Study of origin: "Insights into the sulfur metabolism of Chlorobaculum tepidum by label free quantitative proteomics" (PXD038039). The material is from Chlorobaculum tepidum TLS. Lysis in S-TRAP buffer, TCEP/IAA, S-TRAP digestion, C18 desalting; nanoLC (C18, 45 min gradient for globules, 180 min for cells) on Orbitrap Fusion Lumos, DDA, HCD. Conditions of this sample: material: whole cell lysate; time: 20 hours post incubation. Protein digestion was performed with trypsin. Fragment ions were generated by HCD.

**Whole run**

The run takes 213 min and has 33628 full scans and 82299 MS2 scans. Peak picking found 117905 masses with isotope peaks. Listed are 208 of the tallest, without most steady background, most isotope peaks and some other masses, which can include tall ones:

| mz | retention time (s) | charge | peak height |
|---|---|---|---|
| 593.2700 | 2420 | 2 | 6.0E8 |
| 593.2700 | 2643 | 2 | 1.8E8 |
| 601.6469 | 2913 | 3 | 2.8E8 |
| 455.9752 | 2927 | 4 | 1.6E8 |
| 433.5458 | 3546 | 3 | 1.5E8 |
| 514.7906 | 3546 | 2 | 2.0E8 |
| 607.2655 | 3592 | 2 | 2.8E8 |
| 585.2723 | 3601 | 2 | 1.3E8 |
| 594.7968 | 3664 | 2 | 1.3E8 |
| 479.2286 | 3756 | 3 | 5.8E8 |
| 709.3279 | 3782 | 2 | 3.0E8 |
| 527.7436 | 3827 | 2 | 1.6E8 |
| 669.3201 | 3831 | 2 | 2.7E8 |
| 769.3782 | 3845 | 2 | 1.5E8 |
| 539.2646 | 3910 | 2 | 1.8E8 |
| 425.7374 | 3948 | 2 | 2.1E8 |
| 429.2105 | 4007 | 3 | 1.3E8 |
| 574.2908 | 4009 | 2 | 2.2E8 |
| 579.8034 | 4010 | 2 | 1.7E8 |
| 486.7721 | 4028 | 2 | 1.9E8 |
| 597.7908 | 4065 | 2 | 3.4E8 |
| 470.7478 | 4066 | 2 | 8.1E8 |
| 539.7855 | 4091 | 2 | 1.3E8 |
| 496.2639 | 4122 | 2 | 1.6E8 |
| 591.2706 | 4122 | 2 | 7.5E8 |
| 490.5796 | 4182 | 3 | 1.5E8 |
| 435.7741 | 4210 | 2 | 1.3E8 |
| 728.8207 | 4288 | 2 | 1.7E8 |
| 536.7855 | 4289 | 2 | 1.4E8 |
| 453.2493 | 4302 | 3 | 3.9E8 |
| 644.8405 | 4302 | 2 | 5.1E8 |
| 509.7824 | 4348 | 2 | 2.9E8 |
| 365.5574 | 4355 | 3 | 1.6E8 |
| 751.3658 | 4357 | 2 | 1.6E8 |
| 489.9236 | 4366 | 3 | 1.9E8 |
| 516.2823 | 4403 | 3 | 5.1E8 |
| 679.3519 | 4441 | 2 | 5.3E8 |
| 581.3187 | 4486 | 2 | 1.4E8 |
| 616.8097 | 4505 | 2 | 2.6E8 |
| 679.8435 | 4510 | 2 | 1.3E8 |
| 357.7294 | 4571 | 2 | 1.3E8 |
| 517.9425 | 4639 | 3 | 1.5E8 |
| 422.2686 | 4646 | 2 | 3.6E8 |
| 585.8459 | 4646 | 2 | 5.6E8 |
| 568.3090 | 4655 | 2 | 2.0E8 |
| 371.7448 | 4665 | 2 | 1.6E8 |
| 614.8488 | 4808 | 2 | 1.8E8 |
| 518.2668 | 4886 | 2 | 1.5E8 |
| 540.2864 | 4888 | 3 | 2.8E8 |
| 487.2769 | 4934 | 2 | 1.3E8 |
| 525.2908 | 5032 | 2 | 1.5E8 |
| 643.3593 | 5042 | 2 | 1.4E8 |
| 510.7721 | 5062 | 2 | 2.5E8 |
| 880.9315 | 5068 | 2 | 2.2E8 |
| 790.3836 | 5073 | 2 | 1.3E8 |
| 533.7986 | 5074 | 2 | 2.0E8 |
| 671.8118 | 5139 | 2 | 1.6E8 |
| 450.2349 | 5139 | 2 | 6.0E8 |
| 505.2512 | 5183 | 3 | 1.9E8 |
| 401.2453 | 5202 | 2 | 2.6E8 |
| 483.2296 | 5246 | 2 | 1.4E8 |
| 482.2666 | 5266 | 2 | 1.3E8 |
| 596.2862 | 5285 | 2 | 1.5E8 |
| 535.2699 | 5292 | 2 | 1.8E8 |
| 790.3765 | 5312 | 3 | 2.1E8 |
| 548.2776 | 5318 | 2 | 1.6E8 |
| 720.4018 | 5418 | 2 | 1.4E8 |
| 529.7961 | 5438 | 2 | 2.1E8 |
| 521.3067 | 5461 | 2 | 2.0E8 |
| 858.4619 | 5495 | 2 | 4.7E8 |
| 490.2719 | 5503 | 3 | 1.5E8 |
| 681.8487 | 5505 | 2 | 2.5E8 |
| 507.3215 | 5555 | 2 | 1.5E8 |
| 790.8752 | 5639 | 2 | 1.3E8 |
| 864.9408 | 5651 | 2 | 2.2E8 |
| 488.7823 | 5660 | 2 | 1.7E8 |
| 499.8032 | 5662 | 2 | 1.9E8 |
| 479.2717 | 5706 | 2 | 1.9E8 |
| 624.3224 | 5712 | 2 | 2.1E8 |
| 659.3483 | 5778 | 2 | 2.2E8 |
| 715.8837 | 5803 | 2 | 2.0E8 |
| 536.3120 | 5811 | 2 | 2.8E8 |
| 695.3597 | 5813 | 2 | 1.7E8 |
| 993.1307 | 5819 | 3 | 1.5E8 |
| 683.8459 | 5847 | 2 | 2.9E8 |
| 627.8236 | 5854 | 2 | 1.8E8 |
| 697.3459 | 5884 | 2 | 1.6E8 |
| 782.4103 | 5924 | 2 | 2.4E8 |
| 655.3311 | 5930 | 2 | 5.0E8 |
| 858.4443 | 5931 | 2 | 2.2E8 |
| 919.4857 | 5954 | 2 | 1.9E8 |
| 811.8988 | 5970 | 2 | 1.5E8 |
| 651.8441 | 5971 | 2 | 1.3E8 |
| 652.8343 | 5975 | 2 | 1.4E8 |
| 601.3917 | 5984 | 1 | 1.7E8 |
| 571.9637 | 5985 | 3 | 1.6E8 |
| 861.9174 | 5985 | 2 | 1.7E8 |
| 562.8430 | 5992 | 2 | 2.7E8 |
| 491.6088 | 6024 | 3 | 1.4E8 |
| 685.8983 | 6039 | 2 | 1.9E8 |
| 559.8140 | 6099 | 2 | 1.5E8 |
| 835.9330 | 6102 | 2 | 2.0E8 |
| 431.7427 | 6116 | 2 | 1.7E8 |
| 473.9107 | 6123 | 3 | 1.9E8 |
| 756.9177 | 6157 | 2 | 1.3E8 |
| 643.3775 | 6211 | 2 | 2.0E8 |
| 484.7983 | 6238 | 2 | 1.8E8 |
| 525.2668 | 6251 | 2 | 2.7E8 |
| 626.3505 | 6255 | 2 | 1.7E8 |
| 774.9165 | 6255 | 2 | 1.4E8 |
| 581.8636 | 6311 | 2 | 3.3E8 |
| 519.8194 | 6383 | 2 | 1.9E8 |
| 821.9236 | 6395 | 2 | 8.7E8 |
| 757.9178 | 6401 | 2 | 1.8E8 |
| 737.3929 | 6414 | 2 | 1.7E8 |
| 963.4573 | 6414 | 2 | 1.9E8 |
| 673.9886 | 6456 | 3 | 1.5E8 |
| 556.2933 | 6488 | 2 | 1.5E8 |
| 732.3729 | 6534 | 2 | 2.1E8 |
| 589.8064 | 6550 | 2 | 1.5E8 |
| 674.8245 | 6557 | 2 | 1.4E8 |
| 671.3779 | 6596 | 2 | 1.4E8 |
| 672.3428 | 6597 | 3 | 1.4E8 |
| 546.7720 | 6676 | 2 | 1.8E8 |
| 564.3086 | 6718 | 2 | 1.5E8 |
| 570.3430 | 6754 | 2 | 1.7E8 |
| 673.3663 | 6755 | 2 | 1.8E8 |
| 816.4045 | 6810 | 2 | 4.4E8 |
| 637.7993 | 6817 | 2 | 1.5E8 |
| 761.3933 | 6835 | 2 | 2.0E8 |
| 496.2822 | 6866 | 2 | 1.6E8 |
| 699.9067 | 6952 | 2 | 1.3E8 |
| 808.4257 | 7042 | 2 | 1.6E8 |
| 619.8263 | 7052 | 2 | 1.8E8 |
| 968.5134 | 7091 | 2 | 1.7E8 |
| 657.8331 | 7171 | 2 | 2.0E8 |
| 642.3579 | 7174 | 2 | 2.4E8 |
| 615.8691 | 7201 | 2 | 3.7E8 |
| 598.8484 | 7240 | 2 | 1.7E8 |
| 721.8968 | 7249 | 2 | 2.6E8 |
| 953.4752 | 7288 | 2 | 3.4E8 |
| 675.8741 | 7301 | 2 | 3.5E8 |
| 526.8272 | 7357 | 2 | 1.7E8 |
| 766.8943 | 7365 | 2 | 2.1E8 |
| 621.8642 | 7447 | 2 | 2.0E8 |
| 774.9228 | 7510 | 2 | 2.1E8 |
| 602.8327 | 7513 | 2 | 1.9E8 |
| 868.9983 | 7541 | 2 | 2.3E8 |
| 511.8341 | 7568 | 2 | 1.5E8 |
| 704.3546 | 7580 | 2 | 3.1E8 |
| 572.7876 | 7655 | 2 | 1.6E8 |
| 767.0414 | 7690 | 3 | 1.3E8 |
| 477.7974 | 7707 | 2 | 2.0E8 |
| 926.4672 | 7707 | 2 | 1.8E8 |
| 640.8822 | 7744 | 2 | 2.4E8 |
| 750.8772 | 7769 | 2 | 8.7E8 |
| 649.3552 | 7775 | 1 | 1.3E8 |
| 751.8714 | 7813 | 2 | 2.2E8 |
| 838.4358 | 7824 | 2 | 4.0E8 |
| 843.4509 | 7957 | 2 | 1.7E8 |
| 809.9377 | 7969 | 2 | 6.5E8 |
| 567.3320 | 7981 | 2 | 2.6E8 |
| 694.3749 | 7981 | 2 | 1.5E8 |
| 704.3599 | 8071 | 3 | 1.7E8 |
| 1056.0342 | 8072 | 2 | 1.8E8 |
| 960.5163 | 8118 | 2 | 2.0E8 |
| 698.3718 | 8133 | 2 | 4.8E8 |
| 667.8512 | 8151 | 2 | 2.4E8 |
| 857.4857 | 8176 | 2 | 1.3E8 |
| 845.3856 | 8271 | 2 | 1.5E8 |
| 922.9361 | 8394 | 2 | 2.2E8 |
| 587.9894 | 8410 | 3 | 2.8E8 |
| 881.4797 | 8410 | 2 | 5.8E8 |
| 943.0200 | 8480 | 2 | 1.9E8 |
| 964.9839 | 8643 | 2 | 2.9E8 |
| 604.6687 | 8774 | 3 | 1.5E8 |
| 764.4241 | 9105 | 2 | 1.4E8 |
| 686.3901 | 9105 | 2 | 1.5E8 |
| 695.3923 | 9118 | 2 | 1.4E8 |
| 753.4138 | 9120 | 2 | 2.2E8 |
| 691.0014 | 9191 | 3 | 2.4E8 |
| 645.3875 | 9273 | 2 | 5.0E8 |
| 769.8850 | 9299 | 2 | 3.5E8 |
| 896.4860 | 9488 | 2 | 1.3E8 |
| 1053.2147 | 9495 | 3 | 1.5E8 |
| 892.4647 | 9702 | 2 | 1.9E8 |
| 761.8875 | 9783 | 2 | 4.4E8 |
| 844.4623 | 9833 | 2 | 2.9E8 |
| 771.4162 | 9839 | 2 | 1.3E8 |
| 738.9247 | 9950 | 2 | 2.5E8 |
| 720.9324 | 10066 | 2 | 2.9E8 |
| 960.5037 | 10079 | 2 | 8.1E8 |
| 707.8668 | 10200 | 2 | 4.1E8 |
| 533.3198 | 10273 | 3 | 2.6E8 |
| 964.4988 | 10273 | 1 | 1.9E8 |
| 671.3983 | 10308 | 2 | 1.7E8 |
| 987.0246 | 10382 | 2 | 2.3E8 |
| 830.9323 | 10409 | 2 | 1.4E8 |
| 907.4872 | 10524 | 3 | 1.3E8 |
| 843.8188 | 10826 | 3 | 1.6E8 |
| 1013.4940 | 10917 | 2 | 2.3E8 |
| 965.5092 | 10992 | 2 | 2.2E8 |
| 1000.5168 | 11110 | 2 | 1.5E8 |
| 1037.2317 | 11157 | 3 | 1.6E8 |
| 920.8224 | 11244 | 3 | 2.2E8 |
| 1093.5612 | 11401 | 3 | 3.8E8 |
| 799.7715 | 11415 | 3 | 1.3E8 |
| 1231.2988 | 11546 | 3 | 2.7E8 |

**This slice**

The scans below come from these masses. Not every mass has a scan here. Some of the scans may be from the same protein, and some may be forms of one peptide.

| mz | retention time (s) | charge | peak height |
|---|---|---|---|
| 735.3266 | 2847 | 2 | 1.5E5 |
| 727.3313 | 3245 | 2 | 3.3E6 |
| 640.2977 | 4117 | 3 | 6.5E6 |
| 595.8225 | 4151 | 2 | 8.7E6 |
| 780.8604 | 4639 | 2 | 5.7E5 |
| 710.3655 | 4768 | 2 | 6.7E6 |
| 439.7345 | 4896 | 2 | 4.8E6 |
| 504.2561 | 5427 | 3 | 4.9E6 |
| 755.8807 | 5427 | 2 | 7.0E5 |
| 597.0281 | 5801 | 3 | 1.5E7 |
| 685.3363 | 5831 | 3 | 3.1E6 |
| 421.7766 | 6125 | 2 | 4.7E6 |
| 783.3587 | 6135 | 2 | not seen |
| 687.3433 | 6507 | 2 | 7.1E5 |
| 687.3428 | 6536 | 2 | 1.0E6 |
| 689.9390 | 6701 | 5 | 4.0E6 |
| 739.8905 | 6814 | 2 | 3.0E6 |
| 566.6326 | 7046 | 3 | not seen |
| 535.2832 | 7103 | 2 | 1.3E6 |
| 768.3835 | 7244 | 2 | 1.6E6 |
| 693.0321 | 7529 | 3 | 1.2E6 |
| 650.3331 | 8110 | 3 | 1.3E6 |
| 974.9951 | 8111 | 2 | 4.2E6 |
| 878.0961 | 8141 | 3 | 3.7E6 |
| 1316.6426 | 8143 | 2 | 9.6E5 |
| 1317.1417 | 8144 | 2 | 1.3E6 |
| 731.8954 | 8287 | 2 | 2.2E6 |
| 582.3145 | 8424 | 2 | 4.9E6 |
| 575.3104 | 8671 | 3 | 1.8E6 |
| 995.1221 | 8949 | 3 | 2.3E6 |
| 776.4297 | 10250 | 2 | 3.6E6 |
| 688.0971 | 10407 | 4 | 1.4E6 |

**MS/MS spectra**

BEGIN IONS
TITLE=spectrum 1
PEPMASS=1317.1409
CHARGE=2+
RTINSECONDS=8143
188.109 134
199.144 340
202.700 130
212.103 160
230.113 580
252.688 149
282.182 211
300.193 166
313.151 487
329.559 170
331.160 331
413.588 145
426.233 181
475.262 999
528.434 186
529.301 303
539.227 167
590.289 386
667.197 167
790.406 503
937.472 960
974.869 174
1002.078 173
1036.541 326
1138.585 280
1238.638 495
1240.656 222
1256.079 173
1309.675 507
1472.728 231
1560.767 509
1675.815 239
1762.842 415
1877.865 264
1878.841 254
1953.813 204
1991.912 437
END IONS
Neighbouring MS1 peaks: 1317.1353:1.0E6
Candidate peptides:
1) VVTQTINDSDSYATTVFSLDAQTR isolated at M+1 (confidence 0.80)
2) VVTQTIN[Deamidated]DSDSYATTVFSLDAQTR (confidence 0.05)
Assigned peaks (top candidate): b2 199.14 | internal TQ-H2O 212.10 | internal TQ 230.11 | b3-H2O 282.18 | b3 300.19 | internal TQT-H2O 313.15 | internal TQT 331.16 | y4 475.26 | b5 529.30 | y5 590.29 | y7 790.41 | y8 937.47 | y9 1036.54 | y11 1238.64 | y12 1309.68 | y13 1472.73

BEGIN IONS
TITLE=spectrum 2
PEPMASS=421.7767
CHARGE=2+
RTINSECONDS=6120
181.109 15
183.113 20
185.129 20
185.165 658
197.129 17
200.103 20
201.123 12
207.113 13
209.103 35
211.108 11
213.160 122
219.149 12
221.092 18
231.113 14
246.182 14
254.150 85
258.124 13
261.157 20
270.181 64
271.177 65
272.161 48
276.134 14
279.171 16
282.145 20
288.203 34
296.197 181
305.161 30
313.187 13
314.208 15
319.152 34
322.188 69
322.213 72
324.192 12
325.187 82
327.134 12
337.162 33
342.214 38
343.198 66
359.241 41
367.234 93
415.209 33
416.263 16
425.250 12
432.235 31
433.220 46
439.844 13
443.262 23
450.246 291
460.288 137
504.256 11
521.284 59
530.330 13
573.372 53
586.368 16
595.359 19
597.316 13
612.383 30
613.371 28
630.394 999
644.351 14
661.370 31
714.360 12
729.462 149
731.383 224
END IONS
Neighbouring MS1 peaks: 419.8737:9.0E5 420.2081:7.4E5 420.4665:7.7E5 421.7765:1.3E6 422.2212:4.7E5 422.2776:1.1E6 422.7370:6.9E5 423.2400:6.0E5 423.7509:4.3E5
Candidate peptides:
1) LVGLTAIR (confidence 0.99)
Assigned peaks: internal AI 185.13 | a2 185.17 | b2 213.16 | internal GLT-H2O 254.15 | b3 270.18 | y2-NH3 271.18 | internal GLT 272.16 | y2 288.20 | y3-NH3 342.21 | internal GLTA 343.20 | y3 359.24 | y4-NH3 443.26 | y4 460.29 | y5 573.37 | y6-H2O 612.38 | y6-NH3 613.37 | y6 630.39 | y7 729.46

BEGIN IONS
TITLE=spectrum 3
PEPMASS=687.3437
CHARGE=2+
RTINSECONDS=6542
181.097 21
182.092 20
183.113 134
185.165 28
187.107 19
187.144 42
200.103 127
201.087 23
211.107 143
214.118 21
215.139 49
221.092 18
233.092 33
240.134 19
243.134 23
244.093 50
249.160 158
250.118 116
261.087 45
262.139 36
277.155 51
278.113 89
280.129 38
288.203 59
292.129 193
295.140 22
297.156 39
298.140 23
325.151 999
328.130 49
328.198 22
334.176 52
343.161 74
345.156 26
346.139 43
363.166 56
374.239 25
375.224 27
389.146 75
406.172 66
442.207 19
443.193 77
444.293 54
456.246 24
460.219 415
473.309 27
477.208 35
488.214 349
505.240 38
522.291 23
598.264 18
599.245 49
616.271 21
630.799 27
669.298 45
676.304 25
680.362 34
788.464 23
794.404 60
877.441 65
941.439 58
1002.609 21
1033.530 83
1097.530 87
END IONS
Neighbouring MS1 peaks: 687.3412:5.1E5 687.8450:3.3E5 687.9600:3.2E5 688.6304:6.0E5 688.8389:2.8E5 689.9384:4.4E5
Candidate peptides:
1) LYGVM[Oxidation]NTGFLDK (confidence 0.90)
Assigned peaks: a2 249.16 | y2 262.14 | b2 277.16 | b3 334.18 | y3 375.22 | y4 522.29 | y11++ 630.80 | y6 680.36 | y7 794.40 | y8-CH4SO 877.44 | y8 941.44 | y10-CH4SO 1033.53 | y10 1097.53

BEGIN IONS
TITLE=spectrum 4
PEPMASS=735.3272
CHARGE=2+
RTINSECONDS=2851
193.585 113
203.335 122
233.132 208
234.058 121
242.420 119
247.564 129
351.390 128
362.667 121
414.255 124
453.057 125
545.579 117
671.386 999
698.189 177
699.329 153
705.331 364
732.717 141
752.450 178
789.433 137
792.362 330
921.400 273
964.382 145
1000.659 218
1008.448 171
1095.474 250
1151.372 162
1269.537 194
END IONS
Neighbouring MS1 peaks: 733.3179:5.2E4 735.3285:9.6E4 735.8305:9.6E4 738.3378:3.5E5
Candidate peptides:
1) LSSSSSESPGW[Oxidation]SSR (confidence 0.20)
2) LSSSSSESP[Oxidation]GWSSR (confidence 0.15)
Assigned peaks (top candidate): y6 705.33 | y7 792.36 | y8 921.40 | y9 1008.45 | y10 1095.47 | y12 1269.54

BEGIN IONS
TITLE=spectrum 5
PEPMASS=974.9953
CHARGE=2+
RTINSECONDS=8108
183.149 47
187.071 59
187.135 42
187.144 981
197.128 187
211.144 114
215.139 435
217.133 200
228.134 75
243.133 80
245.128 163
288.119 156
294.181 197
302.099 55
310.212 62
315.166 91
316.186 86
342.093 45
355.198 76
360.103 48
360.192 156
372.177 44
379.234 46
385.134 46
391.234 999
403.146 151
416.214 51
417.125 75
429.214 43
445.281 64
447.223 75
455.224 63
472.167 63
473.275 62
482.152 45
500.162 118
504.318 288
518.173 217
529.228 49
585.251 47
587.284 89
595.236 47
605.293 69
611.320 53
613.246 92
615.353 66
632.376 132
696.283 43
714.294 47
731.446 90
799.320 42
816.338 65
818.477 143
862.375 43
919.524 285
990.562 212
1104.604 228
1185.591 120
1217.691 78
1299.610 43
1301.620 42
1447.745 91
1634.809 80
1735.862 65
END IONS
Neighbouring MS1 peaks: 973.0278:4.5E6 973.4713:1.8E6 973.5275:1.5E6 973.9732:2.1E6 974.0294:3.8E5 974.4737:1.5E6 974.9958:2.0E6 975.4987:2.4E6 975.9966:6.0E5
Candidate peptides:
1) TITGEDDLNATSVQLPFK (confidence 0.99)
Assigned peaks: internal LP-CO 183.15 | internal GE 187.07 | a2 187.14 | b2-H2O 197.13 | internal LP 211.14 | b2 215.14 | internal PF-CO 217.13 | internal LN 228.13 | internal PF 245.13 | internal TGE 288.12 | y2 294.18 | internal GED 302.10 | internal SVQ 315.17 | b3 316.19 | internal EDD-H2O 342.09 | b4-H2O 355.20 | internal EDD 360.10 | y3 391.23 | internal TGED 403.15 | internal TSVQ 416.21 | internal GEDD 417.13 | y4 504.32 | y5-NH3 615.35 | y5 632.38 | b7-H2O 714.29 | y6 731.45 | y7 818.48 | y8 919.52 | y9 990.56 | y10 1104.60 | y11 1217.69 | b13-H2O 1299.61 | y13 1447.75

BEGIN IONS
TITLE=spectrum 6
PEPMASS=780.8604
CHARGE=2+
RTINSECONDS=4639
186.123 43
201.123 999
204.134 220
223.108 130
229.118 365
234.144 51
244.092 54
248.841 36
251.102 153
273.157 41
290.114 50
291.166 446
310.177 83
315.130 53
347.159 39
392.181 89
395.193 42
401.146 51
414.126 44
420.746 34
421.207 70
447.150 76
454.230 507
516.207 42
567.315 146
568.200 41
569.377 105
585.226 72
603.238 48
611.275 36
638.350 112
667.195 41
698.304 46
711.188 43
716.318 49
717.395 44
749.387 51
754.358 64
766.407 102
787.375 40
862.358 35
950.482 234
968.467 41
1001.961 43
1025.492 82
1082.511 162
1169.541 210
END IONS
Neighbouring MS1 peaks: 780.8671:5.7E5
Candidate peptides:
1) DIYSGGSDQAIYSGK (confidence 0.99)
Assigned peaks: y2-H2O 186.12 | a2 201.12 | y2 204.13 | internal YS-CO 223.11 | b2 229.12 | internal DQ 244.09 | internal YS 251.10 | y3-H2O 273.16 | y3 291.17 | internal DQA 315.13 | b3 392.18 | internal IYSG 421.21 | y4 454.23 | y5 567.32 | y6 638.35 | y7-NH3 749.39 | y7 766.41 | y9 968.47 | y10 1025.49 | y11 1082.51 | y12 1169.54

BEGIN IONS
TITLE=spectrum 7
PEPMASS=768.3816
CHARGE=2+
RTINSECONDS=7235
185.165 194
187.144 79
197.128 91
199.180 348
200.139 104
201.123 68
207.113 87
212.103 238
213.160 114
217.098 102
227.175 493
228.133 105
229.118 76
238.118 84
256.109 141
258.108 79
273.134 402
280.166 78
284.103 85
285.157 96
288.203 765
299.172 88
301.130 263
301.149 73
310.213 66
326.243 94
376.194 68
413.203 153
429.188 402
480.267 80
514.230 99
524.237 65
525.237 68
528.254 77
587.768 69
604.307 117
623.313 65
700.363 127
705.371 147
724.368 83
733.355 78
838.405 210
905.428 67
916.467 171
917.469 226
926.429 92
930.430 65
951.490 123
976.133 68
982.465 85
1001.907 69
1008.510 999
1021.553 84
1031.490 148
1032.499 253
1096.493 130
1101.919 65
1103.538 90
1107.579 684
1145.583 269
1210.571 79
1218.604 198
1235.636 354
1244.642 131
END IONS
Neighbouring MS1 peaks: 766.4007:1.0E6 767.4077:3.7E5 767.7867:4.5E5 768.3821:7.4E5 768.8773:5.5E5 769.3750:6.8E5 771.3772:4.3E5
Candidate peptides:
1) NWQVGLNTGYDLR (confidence 0.99)
Assigned peaks: internal QV-CO 200.14 | internal DL-CO 201.12 | internal QV 228.13 | internal DL 229.12 | a2 273.13 | b2-NH3 284.10 | internal QVG 285.16 | y2 288.20 | b2 301.13 | b3 429.19 | b4 528.25 | y5 623.31 | y6 724.37 | y7 838.41 | y8 951.49 | y9 1008.51 | y10 1107.58 | y11-NH3 1218.60 | y11 1235.64

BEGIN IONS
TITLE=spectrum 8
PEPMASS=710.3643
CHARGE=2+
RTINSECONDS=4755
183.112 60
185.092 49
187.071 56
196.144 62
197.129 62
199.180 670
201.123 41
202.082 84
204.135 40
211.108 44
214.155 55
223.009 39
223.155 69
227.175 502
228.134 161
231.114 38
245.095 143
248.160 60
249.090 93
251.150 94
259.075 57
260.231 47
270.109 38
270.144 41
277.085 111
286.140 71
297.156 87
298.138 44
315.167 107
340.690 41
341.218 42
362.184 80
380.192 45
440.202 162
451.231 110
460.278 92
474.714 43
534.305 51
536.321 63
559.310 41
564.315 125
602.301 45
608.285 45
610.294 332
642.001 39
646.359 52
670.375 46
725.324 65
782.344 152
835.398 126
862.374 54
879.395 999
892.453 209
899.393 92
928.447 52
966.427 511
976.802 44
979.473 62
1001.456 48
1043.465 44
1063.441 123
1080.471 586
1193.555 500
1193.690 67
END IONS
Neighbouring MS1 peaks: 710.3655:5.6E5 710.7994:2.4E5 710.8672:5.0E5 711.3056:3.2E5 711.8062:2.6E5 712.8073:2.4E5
Candidate peptides:
1) IILNSPGDSNYAR (confidence 0.99)
Assigned peaks: internal SP 185.09 | a2 199.18 | internal NS 202.08 | b2 227.18 | internal LN 228.13 | internal PGD 270.11 | internal LNS-H2O 297.16 | internal LNS 315.17 | internal ILN 341.22 | y8++ 440.20 | y9-H2O++ 474.71 | y5 610.29 | y6 725.32 | y7 782.34 | y8-NH3 862.37 | y8 879.40 | y9 966.43 | y10-NH3 1063.44 | y10 1080.47 | y11 1193.56

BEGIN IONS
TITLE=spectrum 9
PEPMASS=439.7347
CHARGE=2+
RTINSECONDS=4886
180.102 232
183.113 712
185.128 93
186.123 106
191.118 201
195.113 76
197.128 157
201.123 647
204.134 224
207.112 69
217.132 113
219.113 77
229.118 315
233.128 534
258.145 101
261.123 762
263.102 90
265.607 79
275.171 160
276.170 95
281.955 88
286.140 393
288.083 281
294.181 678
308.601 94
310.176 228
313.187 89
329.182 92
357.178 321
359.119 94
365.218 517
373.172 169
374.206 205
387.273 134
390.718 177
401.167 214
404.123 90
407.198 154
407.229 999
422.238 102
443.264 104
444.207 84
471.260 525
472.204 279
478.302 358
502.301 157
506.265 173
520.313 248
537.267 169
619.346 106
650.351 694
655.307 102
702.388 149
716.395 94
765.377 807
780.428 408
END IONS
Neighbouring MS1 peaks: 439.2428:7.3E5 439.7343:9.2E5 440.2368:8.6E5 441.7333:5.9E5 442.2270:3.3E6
Candidate peptides:
1) LDGDIAFK (confidence 0.99)
Assigned peaks: a2 201.12 | b2 229.12 | a3 258.15 | y2-H2O 276.17 | b3 286.14 | internal DGD 288.08 | y2 294.18 | internal GDIA 357.18 | y3 365.22 | a4 373.17 | b4 401.17 | y4 478.30 | y6 650.35 | y7 765.38

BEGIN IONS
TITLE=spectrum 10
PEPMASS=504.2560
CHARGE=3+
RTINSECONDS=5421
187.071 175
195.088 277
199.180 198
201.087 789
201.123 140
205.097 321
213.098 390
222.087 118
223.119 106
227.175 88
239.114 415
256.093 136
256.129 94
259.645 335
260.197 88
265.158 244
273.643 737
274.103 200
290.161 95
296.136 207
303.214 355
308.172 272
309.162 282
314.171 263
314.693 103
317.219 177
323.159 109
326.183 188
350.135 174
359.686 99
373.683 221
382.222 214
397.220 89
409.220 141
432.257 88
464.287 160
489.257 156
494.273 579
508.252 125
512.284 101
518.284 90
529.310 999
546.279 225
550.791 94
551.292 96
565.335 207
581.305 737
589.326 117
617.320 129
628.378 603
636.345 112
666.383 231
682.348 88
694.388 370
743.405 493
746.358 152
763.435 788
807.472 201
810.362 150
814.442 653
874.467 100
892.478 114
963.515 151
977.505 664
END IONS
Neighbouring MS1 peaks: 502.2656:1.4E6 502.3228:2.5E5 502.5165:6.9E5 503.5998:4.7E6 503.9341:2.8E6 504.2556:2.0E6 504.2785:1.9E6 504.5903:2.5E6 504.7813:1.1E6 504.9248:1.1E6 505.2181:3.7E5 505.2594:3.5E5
Candidate peptides:
1) FGESLYADVPEKR (confidence 0.99)
Assigned peaks: b2 205.10 | internal GES-H2O 256.09 | y4++ 265.16 | internal GES 274.10 | y2 303.21 | y5++ 314.69 | internal YAD 350.14 | y3 432.26 | y8++ 489.26 | y4-NH3 512.28 | y4 529.31 | y5 628.38 | y12++ 682.35 | y6 743.41 | y7 814.44 | y8 977.51
Probably co-isolated: THGIHAEPTTFGLK [z=3] - b2 239.11 | y2 260.20 | b3 296.14 | y3 317.22 | b4 409.22 | y4 464.29 | b5 546.28 | y5 565.34 | b6 617.32 | y6 666.38 | b7 746.36 | y7 763.44 | y8 892.48 | y9 963.52

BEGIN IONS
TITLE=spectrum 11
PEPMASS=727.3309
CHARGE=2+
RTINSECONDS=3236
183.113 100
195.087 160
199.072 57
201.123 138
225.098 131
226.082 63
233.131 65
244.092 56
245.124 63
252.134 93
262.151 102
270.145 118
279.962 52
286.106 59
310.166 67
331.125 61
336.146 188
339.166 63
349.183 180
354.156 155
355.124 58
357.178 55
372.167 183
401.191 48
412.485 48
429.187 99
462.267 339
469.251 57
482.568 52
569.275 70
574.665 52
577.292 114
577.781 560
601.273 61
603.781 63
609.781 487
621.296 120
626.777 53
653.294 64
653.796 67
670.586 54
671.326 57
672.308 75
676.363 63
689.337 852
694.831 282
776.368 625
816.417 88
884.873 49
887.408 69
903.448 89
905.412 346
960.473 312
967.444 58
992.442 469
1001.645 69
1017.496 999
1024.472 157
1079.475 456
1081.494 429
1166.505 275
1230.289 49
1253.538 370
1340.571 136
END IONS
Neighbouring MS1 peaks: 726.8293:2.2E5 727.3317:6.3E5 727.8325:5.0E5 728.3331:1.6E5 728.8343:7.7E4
Candidate peptides:
1) LSSSSSESPGWSSR (confidence 0.99)
Assigned peaks: b2-H2O 183.11 | b2 201.12 | y2-NH3 245.12 | y2 262.15 | b3-H2O 270.15 | y3 349.18 | b4-H2O 357.18 | y6-H2O 671.33 | y6-NH3 672.31 | y6 689.34 | y7 776.37 | y8-H2O 887.41 | y8 905.41 | y9 992.44 | y10 1079.48 | y11 1166.51 | y12 1253.54 | y13 1340.57

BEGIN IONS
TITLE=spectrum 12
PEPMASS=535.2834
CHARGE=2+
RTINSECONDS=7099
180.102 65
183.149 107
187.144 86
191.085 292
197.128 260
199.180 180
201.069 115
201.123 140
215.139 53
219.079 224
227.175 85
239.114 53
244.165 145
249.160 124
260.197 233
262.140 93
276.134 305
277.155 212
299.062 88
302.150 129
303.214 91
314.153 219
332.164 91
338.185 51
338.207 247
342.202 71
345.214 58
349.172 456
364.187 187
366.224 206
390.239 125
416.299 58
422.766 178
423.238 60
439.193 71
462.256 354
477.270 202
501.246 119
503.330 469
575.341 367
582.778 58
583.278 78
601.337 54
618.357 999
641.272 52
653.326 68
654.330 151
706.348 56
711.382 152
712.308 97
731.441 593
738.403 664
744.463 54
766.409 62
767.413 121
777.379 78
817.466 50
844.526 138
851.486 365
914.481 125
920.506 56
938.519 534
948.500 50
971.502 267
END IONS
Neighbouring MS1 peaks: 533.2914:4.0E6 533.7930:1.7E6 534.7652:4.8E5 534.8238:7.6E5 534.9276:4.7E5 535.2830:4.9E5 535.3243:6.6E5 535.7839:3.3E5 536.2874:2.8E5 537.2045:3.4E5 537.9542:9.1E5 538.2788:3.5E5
Candidate peptides:
1) MSLYLISDK (confidence 0.99)
Assigned peaks: a2 191.09 | b2-H2O 201.07 | b2 219.08 | y2 262.14 | b3-H2O 314.15 | b3 332.16 | y3 349.17 | internal SLY 364.19 | internal LYL 390.24 | y4 462.26 | internal SLYL 477.27 | y5 575.34 | y6 738.40 | y7 851.49 | y8-H2O 920.51 | y8 938.52

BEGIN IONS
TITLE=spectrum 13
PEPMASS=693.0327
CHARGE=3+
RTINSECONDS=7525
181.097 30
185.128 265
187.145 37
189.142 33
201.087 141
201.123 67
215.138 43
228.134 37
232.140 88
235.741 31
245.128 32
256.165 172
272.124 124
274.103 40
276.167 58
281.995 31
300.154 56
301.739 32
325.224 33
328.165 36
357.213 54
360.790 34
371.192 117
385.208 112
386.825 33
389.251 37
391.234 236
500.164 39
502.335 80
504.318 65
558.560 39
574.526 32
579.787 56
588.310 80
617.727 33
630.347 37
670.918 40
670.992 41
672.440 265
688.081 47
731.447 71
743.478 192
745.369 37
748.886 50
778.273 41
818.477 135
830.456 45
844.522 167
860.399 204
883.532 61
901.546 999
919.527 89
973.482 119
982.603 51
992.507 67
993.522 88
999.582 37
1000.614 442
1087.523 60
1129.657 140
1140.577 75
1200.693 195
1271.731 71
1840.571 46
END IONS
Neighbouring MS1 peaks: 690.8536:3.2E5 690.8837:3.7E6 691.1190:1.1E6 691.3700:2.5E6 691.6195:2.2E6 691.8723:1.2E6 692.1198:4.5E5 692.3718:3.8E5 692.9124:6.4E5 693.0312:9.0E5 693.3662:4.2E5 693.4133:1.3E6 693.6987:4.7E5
Against scan 5, the neutral mass is about 128.10 Da heavier. The peaks in common include that scan's y3, y4, y6, y7 and y8.
Candidate peptides:
1) KTITGEDDLNATSVQLPFK (confidence 0.99)
Assigned peaks: b3-H2O 325.22 | y3 391.23 | y4 504.32 | b11++ 579.79 | b6 630.35 | y6 731.45 | b7 745.37 | y7 818.48 | b8 860.40 | y8 919.53 | b9 973.48 | b10 1087.52
Probably co-isolated: IAAEVGTAGILLTR [z=2] - b2 185.13 | b3 256.17 | y2 276.17 | b4 385.21 | y3 389.25 | y4 502.34 | y6 672.44 | y7 743.48 | y8 844.52 | y9 901.55 | y10 1000.61 | y11 1129.66 | y12 1200.69 | y13 1271.73

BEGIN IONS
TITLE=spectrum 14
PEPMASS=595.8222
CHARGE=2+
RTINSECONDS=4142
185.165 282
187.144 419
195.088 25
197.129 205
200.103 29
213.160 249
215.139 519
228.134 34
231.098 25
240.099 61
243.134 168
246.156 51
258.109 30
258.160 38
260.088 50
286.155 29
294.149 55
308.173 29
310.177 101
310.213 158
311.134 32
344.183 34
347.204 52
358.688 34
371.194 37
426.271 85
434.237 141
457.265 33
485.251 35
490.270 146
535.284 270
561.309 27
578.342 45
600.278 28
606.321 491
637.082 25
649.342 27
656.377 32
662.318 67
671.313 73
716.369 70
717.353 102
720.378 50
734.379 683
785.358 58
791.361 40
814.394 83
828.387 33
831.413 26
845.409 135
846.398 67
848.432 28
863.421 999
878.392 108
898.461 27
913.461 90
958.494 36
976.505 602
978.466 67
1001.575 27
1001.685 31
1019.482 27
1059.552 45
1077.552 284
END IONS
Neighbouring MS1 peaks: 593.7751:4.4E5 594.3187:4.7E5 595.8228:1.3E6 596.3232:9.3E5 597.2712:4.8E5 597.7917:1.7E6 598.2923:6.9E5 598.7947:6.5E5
Candidate peptides:
1) ITIEQATSTAR (confidence 0.99)
Assigned peaks: a2 187.14 | b2-H2O 197.13 | internal QA 200.10 | b2 215.14 | internal EQ-H2O 240.10 | internal IE 243.13 | y2 246.16 | internal EQ 258.11 | b3-H2O 310.21 | internal TIE 344.18 | y3 347.20 | y7-H2O++ 358.69 | internal IEQ 371.19 | y4 434.24 | b4 457.27 | y5 535.28 | y6 606.32 | y7-H2O 716.37 | y7-NH3 717.35 | y7 734.38 | y8-H2O 845.41 | y8-NH3 846.40 | y8 863.42 | y9-H2O 958.49 | y9 976.51 | y10-H2O 1059.55 | y10 1077.55
Probably co-isolated: VLVSEGDPVM[Oxidation]K [z=2] - b2 213.16 | y2 294.15 | y4 490.27 | y6 662.32 | y7 791.36 | y8 878.39

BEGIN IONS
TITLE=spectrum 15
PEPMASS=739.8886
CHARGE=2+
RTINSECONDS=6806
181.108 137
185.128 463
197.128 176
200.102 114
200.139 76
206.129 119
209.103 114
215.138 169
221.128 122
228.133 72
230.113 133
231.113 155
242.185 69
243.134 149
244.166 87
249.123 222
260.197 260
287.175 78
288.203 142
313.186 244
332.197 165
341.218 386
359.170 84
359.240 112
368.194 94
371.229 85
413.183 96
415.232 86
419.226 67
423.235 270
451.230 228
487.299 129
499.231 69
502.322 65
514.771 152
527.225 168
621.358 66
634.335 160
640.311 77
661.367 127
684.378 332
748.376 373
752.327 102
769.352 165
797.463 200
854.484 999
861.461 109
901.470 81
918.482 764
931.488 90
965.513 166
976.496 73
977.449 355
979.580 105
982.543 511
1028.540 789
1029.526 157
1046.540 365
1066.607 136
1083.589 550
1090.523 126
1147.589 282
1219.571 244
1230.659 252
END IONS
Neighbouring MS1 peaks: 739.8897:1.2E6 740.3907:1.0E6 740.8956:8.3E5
Candidate peptides:
1) ALFTQGLNM[Oxidation]QALR (confidence 0.90)
Assigned peaks: b2 185.13 | y2 288.20 | b3 332.20 | y3 359.24 | b4-H2O 415.23 | y8-NH3++ 451.23 | y4 487.30 | y5 634.34 | y6-CH4SO 684.38 | y6 748.38 | y7-CH4SO 797.46 | y8-CH4SO 854.48 | y7 861.46 | y8 918.48 | y9-CH4SO 982.54 | y9 1046.54 | y10-CH4SO 1083.59 | y10 1147.59 | y11-CH4SO 1230.66
Probably co-isolated: IAQVSPLIESVPPK [z=2] - y2 244.17 | b3 313.19 | y3 341.22 | y9 979.58 | y10 1066.61

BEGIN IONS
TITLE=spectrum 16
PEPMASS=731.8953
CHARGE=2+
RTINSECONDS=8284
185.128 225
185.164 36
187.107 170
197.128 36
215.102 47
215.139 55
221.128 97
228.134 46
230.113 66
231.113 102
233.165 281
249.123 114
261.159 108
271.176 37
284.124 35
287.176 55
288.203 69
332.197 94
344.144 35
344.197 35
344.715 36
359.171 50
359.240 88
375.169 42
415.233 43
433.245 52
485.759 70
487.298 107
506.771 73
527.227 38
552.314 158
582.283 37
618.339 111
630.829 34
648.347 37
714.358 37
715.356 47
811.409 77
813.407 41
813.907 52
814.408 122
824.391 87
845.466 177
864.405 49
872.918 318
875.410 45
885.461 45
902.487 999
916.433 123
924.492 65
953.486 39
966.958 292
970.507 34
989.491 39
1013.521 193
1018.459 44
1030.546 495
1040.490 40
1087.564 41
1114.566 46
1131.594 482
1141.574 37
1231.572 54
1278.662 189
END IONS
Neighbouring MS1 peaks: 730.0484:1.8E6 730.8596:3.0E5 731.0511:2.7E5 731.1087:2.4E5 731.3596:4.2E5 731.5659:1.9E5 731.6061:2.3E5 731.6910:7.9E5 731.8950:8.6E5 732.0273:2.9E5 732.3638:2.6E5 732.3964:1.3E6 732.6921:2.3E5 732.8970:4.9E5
Compared with scan 15, this peptide measures about 15.99 Da lighter. Shared peaks include that scan's b2, b3, y2, y3 and y4. Shifted by that mass: that scan's y5 to 618.34, y8 to 902.49, y9 to 1030.55, y10 to 1131.59.
Candidate peptides:
1) ALFTQGLNMQALR (confidence 0.99)
Assigned peaks: b2 185.13 | internal FT-CO 221.13 | internal LN 228.13 | internal TQ 230.11 | internal FT-H2O 231.11 | internal LF-CO 233.17 | internal FT 249.12 | internal LF 261.16 | y2-NH3 271.18 | y2 288.20 | b3 332.20 | y3 359.24 | b4-H2O 415.23 | b4 433.25 | y4 487.30 | y5 618.34 | y11-H2O++ 630.83 | y6-NH3 715.36 | y8-NH3 885.46 | y8 902.49 | y9-NH3 1013.52 | y9 1030.55 | y10-NH3 1114.57 | y10 1131.59 | y11 1278.66

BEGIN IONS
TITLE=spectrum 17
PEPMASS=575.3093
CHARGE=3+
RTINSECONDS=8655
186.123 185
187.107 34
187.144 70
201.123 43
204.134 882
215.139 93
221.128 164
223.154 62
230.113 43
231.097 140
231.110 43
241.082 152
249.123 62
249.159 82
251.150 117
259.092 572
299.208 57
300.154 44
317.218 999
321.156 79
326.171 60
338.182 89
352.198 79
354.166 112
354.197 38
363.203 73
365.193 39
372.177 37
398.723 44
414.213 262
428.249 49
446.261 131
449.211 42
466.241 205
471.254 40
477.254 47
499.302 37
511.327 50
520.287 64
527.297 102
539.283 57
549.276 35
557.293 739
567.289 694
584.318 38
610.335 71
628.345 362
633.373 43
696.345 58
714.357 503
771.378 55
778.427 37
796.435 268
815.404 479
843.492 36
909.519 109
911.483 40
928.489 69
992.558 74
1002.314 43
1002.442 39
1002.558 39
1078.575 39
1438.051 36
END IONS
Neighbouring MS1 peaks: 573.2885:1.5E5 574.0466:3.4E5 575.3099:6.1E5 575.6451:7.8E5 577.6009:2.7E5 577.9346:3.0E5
Candidate peptides:
1) YLHLTPALTFTQYR (confidence 0.99)
Assigned peaks: internal LT-CO 187.14 | internal LT 215.14 | internal TF-CO 221.13 | internal LH-CO 223.15 | internal TQ 230.11 | internal TF 249.12 | a2 249.16 | internal LH 251.15 | y2-NH3 321.16 | y2 338.18 | internal HLT 352.20 | b6-H2O++ 354.20 | b6++ 363.20 | b7++ 398.72 | b3 414.21 | b8-H2O++ 446.26 | y3-NH3 449.21 | y3 466.24 | a4 499.30 | b4 527.30 | y4-H2O 549.28 | y4 567.29 | b5-H2O 610.34 | b5 628.35 | y5-H2O 696.35 | y5 714.36 | b7-H2O 778.43 | b7 796.44 | y6 815.40 | b8 909.52 | y7 928.49 | b9-H2O 992.56 | y9-H2O 1078.58

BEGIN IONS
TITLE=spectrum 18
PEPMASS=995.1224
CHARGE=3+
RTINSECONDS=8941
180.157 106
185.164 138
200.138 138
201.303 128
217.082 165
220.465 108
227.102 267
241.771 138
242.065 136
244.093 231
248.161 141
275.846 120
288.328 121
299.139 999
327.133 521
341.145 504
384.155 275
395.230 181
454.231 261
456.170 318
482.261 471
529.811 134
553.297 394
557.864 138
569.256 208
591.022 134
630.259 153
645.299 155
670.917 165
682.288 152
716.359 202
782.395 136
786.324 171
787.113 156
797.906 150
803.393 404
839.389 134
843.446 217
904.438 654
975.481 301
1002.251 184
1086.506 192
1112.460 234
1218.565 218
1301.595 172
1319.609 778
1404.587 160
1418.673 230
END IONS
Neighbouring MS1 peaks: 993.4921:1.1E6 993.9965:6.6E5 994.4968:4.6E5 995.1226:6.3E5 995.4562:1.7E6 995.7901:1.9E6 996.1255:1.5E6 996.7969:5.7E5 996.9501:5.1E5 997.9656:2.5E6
Candidate peptides:
1) YYYGYTSVDPENLVTDQATSYASFTK (confidence 0.99)
Assigned peaks: internal TD 217.08 | internal PE 227.10 | internal EN 244.09 | y2 248.16 | a2 299.14 | b2 327.13 | internal PEN 341.15 | internal YYG 384.16 | y3 395.23 | internal PENL 454.23 | internal DPEN 456.17 | y4 482.26 | y5 553.30 | y6 716.36 | y7 803.39 | y8 904.44 | y9 975.48 | y10-NH3 1086.51 | b9 1112.46 | y11 1218.57 | y12-H2O 1301.60 | y12 1319.61 | y13 1418.67

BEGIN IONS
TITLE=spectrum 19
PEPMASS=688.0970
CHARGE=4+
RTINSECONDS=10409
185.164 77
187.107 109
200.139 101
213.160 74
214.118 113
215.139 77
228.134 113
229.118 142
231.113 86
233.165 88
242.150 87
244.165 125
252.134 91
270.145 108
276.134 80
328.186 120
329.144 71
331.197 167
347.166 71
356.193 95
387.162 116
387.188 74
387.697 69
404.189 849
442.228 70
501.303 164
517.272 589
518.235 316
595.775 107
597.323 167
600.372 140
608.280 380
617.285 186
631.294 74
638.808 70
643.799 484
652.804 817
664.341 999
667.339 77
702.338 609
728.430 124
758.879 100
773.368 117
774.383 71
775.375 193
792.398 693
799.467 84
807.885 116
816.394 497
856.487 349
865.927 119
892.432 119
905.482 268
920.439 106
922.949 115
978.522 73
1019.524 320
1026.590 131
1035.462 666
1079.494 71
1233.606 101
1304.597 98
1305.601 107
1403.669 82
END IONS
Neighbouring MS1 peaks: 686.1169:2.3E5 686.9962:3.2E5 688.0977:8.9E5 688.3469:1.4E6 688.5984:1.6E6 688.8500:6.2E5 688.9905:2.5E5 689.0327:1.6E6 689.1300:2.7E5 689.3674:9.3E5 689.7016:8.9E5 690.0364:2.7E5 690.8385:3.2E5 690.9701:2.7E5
Candidate peptides:
1) IEHHQQFDPTAVLDVNLQFLGGDR (confidence 0.99)
Assigned peaks: internal VL-CO 185.16 | internal NL-CO 200.14 | internal VL 213.16 | internal VN 214.12 | a2 215.14 | internal NL 228.13 | internal LD 229.12 | internal LQ 242.15 | internal PTA-H2O 252.13 | internal PTA 270.15 | internal QF 276.13 | internal VLD 328.19 | internal DVN 329.14 | y3 347.17 | internal NLQ 356.19 | y4-NH3 387.16 | b6++ 387.19 | y7-H2O++ 387.70 | y4 404.19 | internal LDVN 442.23 | y5 517.27 | b8++ 518.24 | internal PTAVLD 597.32 | b10-H2O++ 608.28 | b10++ 617.29 | b11-H2O++ 643.80 | b11++ 652.80 | y6 664.34 | b12++ 702.34 | b13++ 758.88 | b6 773.37 | y7-H2O 774.38 | y7-NH3 775.38 | y7 792.40 | b14-NH3++ 807.89 | b14++ 816.39 | b15++ 865.93 | y8 905.48 | b7 920.44 | b16++ 922.95 | y9 1019.52 | b8 1035.46 | b11 1304.60 | b11 isotope 1305.60 | b12 1403.67

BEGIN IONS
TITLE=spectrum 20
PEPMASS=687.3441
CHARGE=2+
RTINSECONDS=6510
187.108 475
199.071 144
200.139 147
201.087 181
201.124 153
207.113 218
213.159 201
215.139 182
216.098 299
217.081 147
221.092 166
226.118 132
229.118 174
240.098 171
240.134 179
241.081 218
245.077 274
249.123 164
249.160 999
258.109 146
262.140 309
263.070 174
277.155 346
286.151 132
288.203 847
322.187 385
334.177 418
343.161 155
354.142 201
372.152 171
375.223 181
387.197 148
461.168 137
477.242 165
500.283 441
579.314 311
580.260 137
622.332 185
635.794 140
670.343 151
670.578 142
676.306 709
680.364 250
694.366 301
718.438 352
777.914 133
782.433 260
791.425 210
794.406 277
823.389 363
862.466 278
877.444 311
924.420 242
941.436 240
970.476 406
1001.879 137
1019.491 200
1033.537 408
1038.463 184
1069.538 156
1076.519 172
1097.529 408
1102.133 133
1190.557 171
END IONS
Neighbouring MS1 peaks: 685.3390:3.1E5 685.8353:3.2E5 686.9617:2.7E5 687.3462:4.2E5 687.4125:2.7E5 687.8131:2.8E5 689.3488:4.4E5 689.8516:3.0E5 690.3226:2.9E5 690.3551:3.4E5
The same precursor as scan 3. The peaks in common include scan 3's b2, b3, y2, y3, y6, y7, y8 and y10.
Candidate peptides:
1) LYGVM[Oxidation]NTGFLDK (confidence 0.99)
Assigned peaks: a2 249.16 | y2 262.14 | b2 277.16 | b3 334.18 | y3 375.22 | y5 579.31 | b6-H2O 676.31 | y6 680.36 | y7 794.41 | y8-CH4SO 877.44 | y8-NH3 924.42 | y8 941.44 | y10-CH4SO 1033.54 | y10 1097.53
Probably co-isolated: EAYDM[Oxidation]YGM[Oxidation]VFEGHPDLR [z=3] - b2 201.09 | y2 288.20 | y4 500.28 | y6 694.37 | y8 970.48 | y9 1069.54

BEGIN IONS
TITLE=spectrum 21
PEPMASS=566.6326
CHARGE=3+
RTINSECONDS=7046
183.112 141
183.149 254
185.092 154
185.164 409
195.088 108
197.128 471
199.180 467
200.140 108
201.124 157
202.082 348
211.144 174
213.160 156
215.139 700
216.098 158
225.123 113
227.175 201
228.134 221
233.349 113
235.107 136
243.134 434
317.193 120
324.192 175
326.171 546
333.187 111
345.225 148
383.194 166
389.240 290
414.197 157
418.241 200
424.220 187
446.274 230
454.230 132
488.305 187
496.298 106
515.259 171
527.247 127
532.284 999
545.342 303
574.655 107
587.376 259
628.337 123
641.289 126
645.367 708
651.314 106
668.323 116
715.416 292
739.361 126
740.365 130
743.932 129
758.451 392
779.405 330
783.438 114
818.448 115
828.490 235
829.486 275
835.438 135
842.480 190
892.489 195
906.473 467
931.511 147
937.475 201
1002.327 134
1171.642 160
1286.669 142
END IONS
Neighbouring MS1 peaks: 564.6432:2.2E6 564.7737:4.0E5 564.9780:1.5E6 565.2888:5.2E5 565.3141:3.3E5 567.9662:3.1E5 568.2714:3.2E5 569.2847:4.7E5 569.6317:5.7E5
Candidate peptides:
1) SNPLDPSSAALLNTAAR (confidence 0.99)
Assigned peaks: b2 202.08 | y3 317.19 | internal PLD 326.17 | internal PSSAA 414.20 | y4 418.24 | y5-NH3 515.26 | b5 527.25 | y5 532.28 | y6-NH3 628.34 | y6 645.37 | y7 758.45 | y8 829.49 | y12 1171.64 | y13 1286.67

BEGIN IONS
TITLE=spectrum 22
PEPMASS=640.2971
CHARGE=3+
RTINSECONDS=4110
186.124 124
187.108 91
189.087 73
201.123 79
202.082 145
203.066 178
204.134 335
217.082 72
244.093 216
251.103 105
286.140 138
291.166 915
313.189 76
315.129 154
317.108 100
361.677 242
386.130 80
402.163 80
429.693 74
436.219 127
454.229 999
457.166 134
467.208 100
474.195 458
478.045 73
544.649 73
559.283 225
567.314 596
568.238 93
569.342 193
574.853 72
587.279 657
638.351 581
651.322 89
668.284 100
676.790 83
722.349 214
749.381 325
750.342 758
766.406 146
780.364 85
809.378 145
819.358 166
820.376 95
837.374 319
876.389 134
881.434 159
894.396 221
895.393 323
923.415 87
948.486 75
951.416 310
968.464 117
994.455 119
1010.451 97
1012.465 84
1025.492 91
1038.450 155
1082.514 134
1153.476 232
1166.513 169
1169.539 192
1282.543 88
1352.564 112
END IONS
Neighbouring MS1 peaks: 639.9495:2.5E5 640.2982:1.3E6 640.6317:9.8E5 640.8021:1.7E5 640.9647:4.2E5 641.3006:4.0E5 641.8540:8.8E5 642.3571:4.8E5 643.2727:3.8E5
Relative to scan 6, the neutral mass is about 358.16 Da heavier. The peaks in common include that scan's y4, y5, y6, y7, y9, y10, y11 and y12. Moved by the same mass: that scan's b2 to 587.28 (b5 here), b3 to 750.34 (b6 here).
Candidate peptides:
1) SDRDIYSGGSDQAIYSGK (confidence 0.99)
Assigned peaks: y2-H2O 186.12 | y2-NH3 187.11 | internal SGG 202.08 | b2 203.07 | y2 204.13 | internal DQ 244.09 | internal YS 251.10 | y3 291.17 | internal QAI 313.19 | internal DQA 315.13 | internal GGSD 317.11 | internal SDQA 402.16 | y4-H2O 436.22 | y4 454.23 | b4-NH3 457.17 | b9-H2O++ 467.21 | b4 474.20 | a5 559.28 | y5 567.31 | b11-H2O++ 568.24 | b5 587.28 | y6 638.35 | b13++ 676.79 | a6 722.35 | y7-NH3 749.38 | b6 750.34 | y7 766.41 | a7 809.38 | b7-H2O 819.36 | b7 837.37 | b8-H2O 876.39 | y8 881.43 | b8 894.40 | b9 951.42 | y9 968.46 | a10 1010.45 | y10 1025.49 | b10 1038.45 | y11 1082.51 | b11 1153.48 | y12 1169.54 | b13 1352.56

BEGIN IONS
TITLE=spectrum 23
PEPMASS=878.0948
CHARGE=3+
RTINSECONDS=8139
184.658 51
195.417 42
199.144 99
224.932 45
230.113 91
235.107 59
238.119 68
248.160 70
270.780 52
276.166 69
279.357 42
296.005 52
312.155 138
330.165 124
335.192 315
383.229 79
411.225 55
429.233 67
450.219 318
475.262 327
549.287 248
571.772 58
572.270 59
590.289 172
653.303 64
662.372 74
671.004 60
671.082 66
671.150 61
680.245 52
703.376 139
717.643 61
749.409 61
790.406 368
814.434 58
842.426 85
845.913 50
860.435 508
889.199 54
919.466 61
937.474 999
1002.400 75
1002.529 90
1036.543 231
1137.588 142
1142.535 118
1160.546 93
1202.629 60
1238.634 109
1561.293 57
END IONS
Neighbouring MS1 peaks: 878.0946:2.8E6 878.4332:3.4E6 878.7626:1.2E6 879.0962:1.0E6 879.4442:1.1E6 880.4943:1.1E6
Candidate peptides:
1) VVTQTINDSDSYATTVFSLDAQTR (confidence 0.90)
Assigned peaks: b2 199.14 | internal TQ 230.11 | internal YA 235.11 | y2 276.17 | b4-NH3 411.23 | y4 475.26 | y5 590.29 | y6 703.38 | y7 790.41 | y8-H2O 919.47 | y8 937.47 | y9 1036.54 | y10 1137.59 | b11-H2O 1142.54 | b11 1160.55 | y11 1238.63

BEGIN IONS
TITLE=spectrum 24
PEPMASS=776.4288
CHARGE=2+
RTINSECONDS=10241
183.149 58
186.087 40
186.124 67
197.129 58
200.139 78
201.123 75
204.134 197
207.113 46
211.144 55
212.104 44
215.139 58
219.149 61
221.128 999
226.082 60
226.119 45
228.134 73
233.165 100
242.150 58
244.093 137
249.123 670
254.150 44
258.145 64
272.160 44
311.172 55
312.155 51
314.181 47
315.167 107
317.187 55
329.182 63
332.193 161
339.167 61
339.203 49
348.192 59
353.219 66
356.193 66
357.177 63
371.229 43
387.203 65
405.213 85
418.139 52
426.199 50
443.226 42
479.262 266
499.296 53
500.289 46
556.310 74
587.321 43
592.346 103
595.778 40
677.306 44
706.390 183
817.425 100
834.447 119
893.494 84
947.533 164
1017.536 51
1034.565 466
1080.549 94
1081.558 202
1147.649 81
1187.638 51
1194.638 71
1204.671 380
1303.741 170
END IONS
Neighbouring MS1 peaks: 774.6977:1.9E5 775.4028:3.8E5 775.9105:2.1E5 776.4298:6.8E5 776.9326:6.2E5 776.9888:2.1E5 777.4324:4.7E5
Candidate peptides:
1) TFVGLSLQNIFQGK (confidence 0.99)
Assigned peaks: internal QG 186.09 | y2-H2O 186.12 | internal NI-CO 200.14 | internal LS 201.12 | y2 204.13 | a2 221.13 | internal NI 228.13 | internal LQ 242.15 | b2 249.12 | internal GLS 258.15 | internal SLQ-H2O 311.17 | y3-H2O 314.18 | y3-NH3 315.17 | internal SLQ 329.18 | y3 332.19 | b3 348.19 | internal LQN 356.19 | internal GLSL 371.23 | b4-H2O 387.20 | b4 405.21 | internal SLQN 443.23 | y4 479.26 | b5-H2O 500.29 | b6-H2O 587.32 | y5 592.35 | y6 706.39 | y7-NH3 817.43 | y7 834.45 | y8 947.53 | y9-NH3 1017.54 | y9 1034.57 | y10 1147.65 | y11-NH3 1187.64 | y11 1204.67 | y12 1303.74

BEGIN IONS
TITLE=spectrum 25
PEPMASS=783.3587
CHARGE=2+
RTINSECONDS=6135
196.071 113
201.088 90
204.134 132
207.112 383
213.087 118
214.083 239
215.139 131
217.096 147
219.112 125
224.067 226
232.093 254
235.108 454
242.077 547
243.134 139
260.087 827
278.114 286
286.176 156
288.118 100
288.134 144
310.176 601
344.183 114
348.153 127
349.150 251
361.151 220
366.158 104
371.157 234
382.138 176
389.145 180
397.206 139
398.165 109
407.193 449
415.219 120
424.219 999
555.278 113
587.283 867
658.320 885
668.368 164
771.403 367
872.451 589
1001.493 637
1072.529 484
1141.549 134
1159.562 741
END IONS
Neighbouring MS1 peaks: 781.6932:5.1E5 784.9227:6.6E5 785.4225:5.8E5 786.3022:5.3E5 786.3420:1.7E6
Candidate peptides:
1) DGSFSAETIAYNYK (confidence 0.99)
Assigned peaks: internal AE 201.09 | internal SF-CO 207.11 | internal TI 215.14 | internal SF-H2O 217.10 | a3 232.09 | internal SF 235.11 | b3-H2O 242.08 | b3 260.09 | internal YN 278.11 | internal TIA 286.18 | internal SAE 288.12 | y2 310.18 | internal ETI 344.18 | internal AYN 349.15 | b4-H2O 389.15 | y3-NH3 407.19 | internal AETI 415.22 | y3 424.22 | y4 587.28 | y5 658.32 | y6 771.40 | y7 872.45 | y8 1001.49 | y9 1072.53 | y10-H2O 1141.55 | y10 1159.56

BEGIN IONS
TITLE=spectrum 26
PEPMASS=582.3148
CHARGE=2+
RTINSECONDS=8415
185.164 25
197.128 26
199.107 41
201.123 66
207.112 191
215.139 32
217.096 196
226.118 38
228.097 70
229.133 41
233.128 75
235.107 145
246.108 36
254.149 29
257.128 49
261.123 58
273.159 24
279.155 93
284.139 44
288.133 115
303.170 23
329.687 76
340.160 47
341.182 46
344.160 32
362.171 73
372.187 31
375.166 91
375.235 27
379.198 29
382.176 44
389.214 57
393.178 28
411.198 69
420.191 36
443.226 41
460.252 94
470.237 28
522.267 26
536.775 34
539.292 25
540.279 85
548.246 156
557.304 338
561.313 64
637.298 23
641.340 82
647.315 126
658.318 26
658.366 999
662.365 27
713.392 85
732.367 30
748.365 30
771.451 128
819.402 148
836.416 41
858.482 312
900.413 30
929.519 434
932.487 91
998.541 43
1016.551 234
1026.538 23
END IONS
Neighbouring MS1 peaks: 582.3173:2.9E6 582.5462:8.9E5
Candidate peptides:
1) FSASLPWSLR (confidence 0.99)
Assigned peaks: internal SL 201.12 | a2 207.11 | b2-H2O 217.10 | internal SAS-H2O 228.10 | b2 235.11 | internal SAS 246.11 | internal PW 284.14 | b3-H2O 288.13 | y5++ 329.69 | b4-H2O 375.17 | y3 375.24 | b4 393.18 | y4 561.31 | y5-NH3 641.34 | y5 658.37 | y6 771.45 | y7 858.48 | y8 929.52 | y9-H2O 998.54 | y9 1016.55

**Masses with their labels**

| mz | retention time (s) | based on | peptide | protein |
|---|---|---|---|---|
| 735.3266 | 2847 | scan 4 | LSSSSSESPGW[Oxidation]SSR (only a guess) | LPS-assembly protein LptD central domain-containing protein (Q8KF09), if the peptide is right |
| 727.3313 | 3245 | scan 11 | LSSSSSESPGWSSR | LPS-assembly protein LptD central domain-containing protein (Q8KF09) |
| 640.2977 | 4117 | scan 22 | SDRDIYSGGSDQAIYSGK | LPS-assembly protein LptD central domain-containing protein (Q8KF09) |
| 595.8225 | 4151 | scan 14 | ITIEQATSTAR | LPS-assembly protein LptD central domain-containing protein (Q8KF09) |
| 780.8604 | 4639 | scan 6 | DIYSGGSDQAIYSGK | LPS-assembly protein LptD central domain-containing protein (Q8KF09) |
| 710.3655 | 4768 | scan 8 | IILNSPGDSNYAR | LPS-assembly protein LptD central domain-containing protein (Q8KF09) |
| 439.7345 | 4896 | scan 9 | LDGDIAFK | LPS-assembly protein LptD central domain-containing protein (Q8KF09) |
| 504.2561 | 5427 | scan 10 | FGESLYADVPEKR | LPS-assembly protein LptD central domain-containing protein (Q8KF09) |
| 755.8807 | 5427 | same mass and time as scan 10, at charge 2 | FGESLYADVPEKR | LPS-assembly protein LptD central domain-containing protein (Q8KF09) |
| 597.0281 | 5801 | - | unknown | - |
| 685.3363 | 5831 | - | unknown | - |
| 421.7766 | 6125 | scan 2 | LVGLTAIR | LPS-assembly protein LptD central domain-containing protein (Q8KF09) |
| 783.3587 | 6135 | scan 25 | DGSFSAETIAYNYK | LPS-assembly protein LptD central domain-containing protein (Q8KF09) |
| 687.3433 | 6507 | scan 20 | LYGVM[Oxidation]NTGFLDK | LPS-assembly protein LptD central domain-containing protein (Q8KF09) |
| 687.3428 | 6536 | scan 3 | LYGVM[Oxidation]NTGFLDK | LPS-assembly protein LptD central domain-containing protein (Q8KF09) |
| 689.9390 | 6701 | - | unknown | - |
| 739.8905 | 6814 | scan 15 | ALFTQGLNM[Oxidation]QALR | LPS-assembly protein LptD central domain-containing protein (Q8KF09) |
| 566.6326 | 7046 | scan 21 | SNPLDPSSAALLNTAAR | LPS-assembly protein LptD central domain-containing protein (Q8KF09) |
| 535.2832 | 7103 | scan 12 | MSLYLISDK | LPS-assembly protein LptD central domain-containing protein (Q8KF09) |
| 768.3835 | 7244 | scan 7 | NWQVGLNTGYDLR | LPS-assembly protein LptD central domain-containing protein (Q8KF09) |
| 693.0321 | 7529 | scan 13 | KTITGEDDLNATSVQLPFK | LPS-assembly protein LptD central domain-containing protein (Q8KF09) |
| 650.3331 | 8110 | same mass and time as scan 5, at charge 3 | TITGEDDLNATSVQLPFK | LPS-assembly protein LptD central domain-containing protein (Q8KF09) |
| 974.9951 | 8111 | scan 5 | TITGEDDLNATSVQLPFK | LPS-assembly protein LptD central domain-containing protein (Q8KF09) |
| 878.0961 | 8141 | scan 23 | VVTQTINDSDSYATTVFSLDAQTR | LPS-assembly protein LptD central domain-containing protein (Q8KF09) |
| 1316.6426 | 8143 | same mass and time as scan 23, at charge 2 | VVTQTINDSDSYATTVFSLDAQTR | LPS-assembly protein LptD central domain-containing protein (Q8KF09) |
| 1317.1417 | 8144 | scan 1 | VVTQTINDSDSYATTVFSLDAQTR isolated at M+1 (uncertain) | LPS-assembly protein LptD central domain-containing protein (Q8KF09) |
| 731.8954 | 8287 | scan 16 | ALFTQGLNMQALR | LPS-assembly protein LptD central domain-containing protein (Q8KF09) |
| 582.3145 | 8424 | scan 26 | FSASLPWSLR | LPS-assembly protein LptD central domain-containing protein (Q8KF09) |
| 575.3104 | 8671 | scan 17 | YLHLTPALTFTQYR | LPS-assembly protein LptD central domain-containing protein (Q8KF09) |
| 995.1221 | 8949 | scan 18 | YYYGYTSVDPENLVTDQATSYASFTK | LPS-assembly protein LptD central domain-containing protein (Q8KF09) |
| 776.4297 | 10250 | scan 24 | TFVGLSLQNIFQGK | LPS-assembly protein LptD central domain-containing protein (Q8KF09) |
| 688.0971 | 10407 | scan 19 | IEHHQQFDPTAVLDVNLQFLGGDR | LPS-assembly protein LptD central domain-containing protein (Q8KF09) |

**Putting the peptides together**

- Scans 1, 2, 3, 5, 6, 7, 8, 9, 10, 11, 12, 13, 14, 15, 16, 17, 18, 19, 20, 21, 22, 23, 24, 25 and 26: 22 peptides of LPS-assembly protein LptD central domain-containing protein (CT0523, Q8KF09). These scans cover residues 130-140, 161-174, 187-204, 319-326, 354-366, 374-423, 467-480, 524-555, 563-576, 592-635, 675-701, 849-884 and 890-902 of its 963 residues. Scan 4 may belong here too.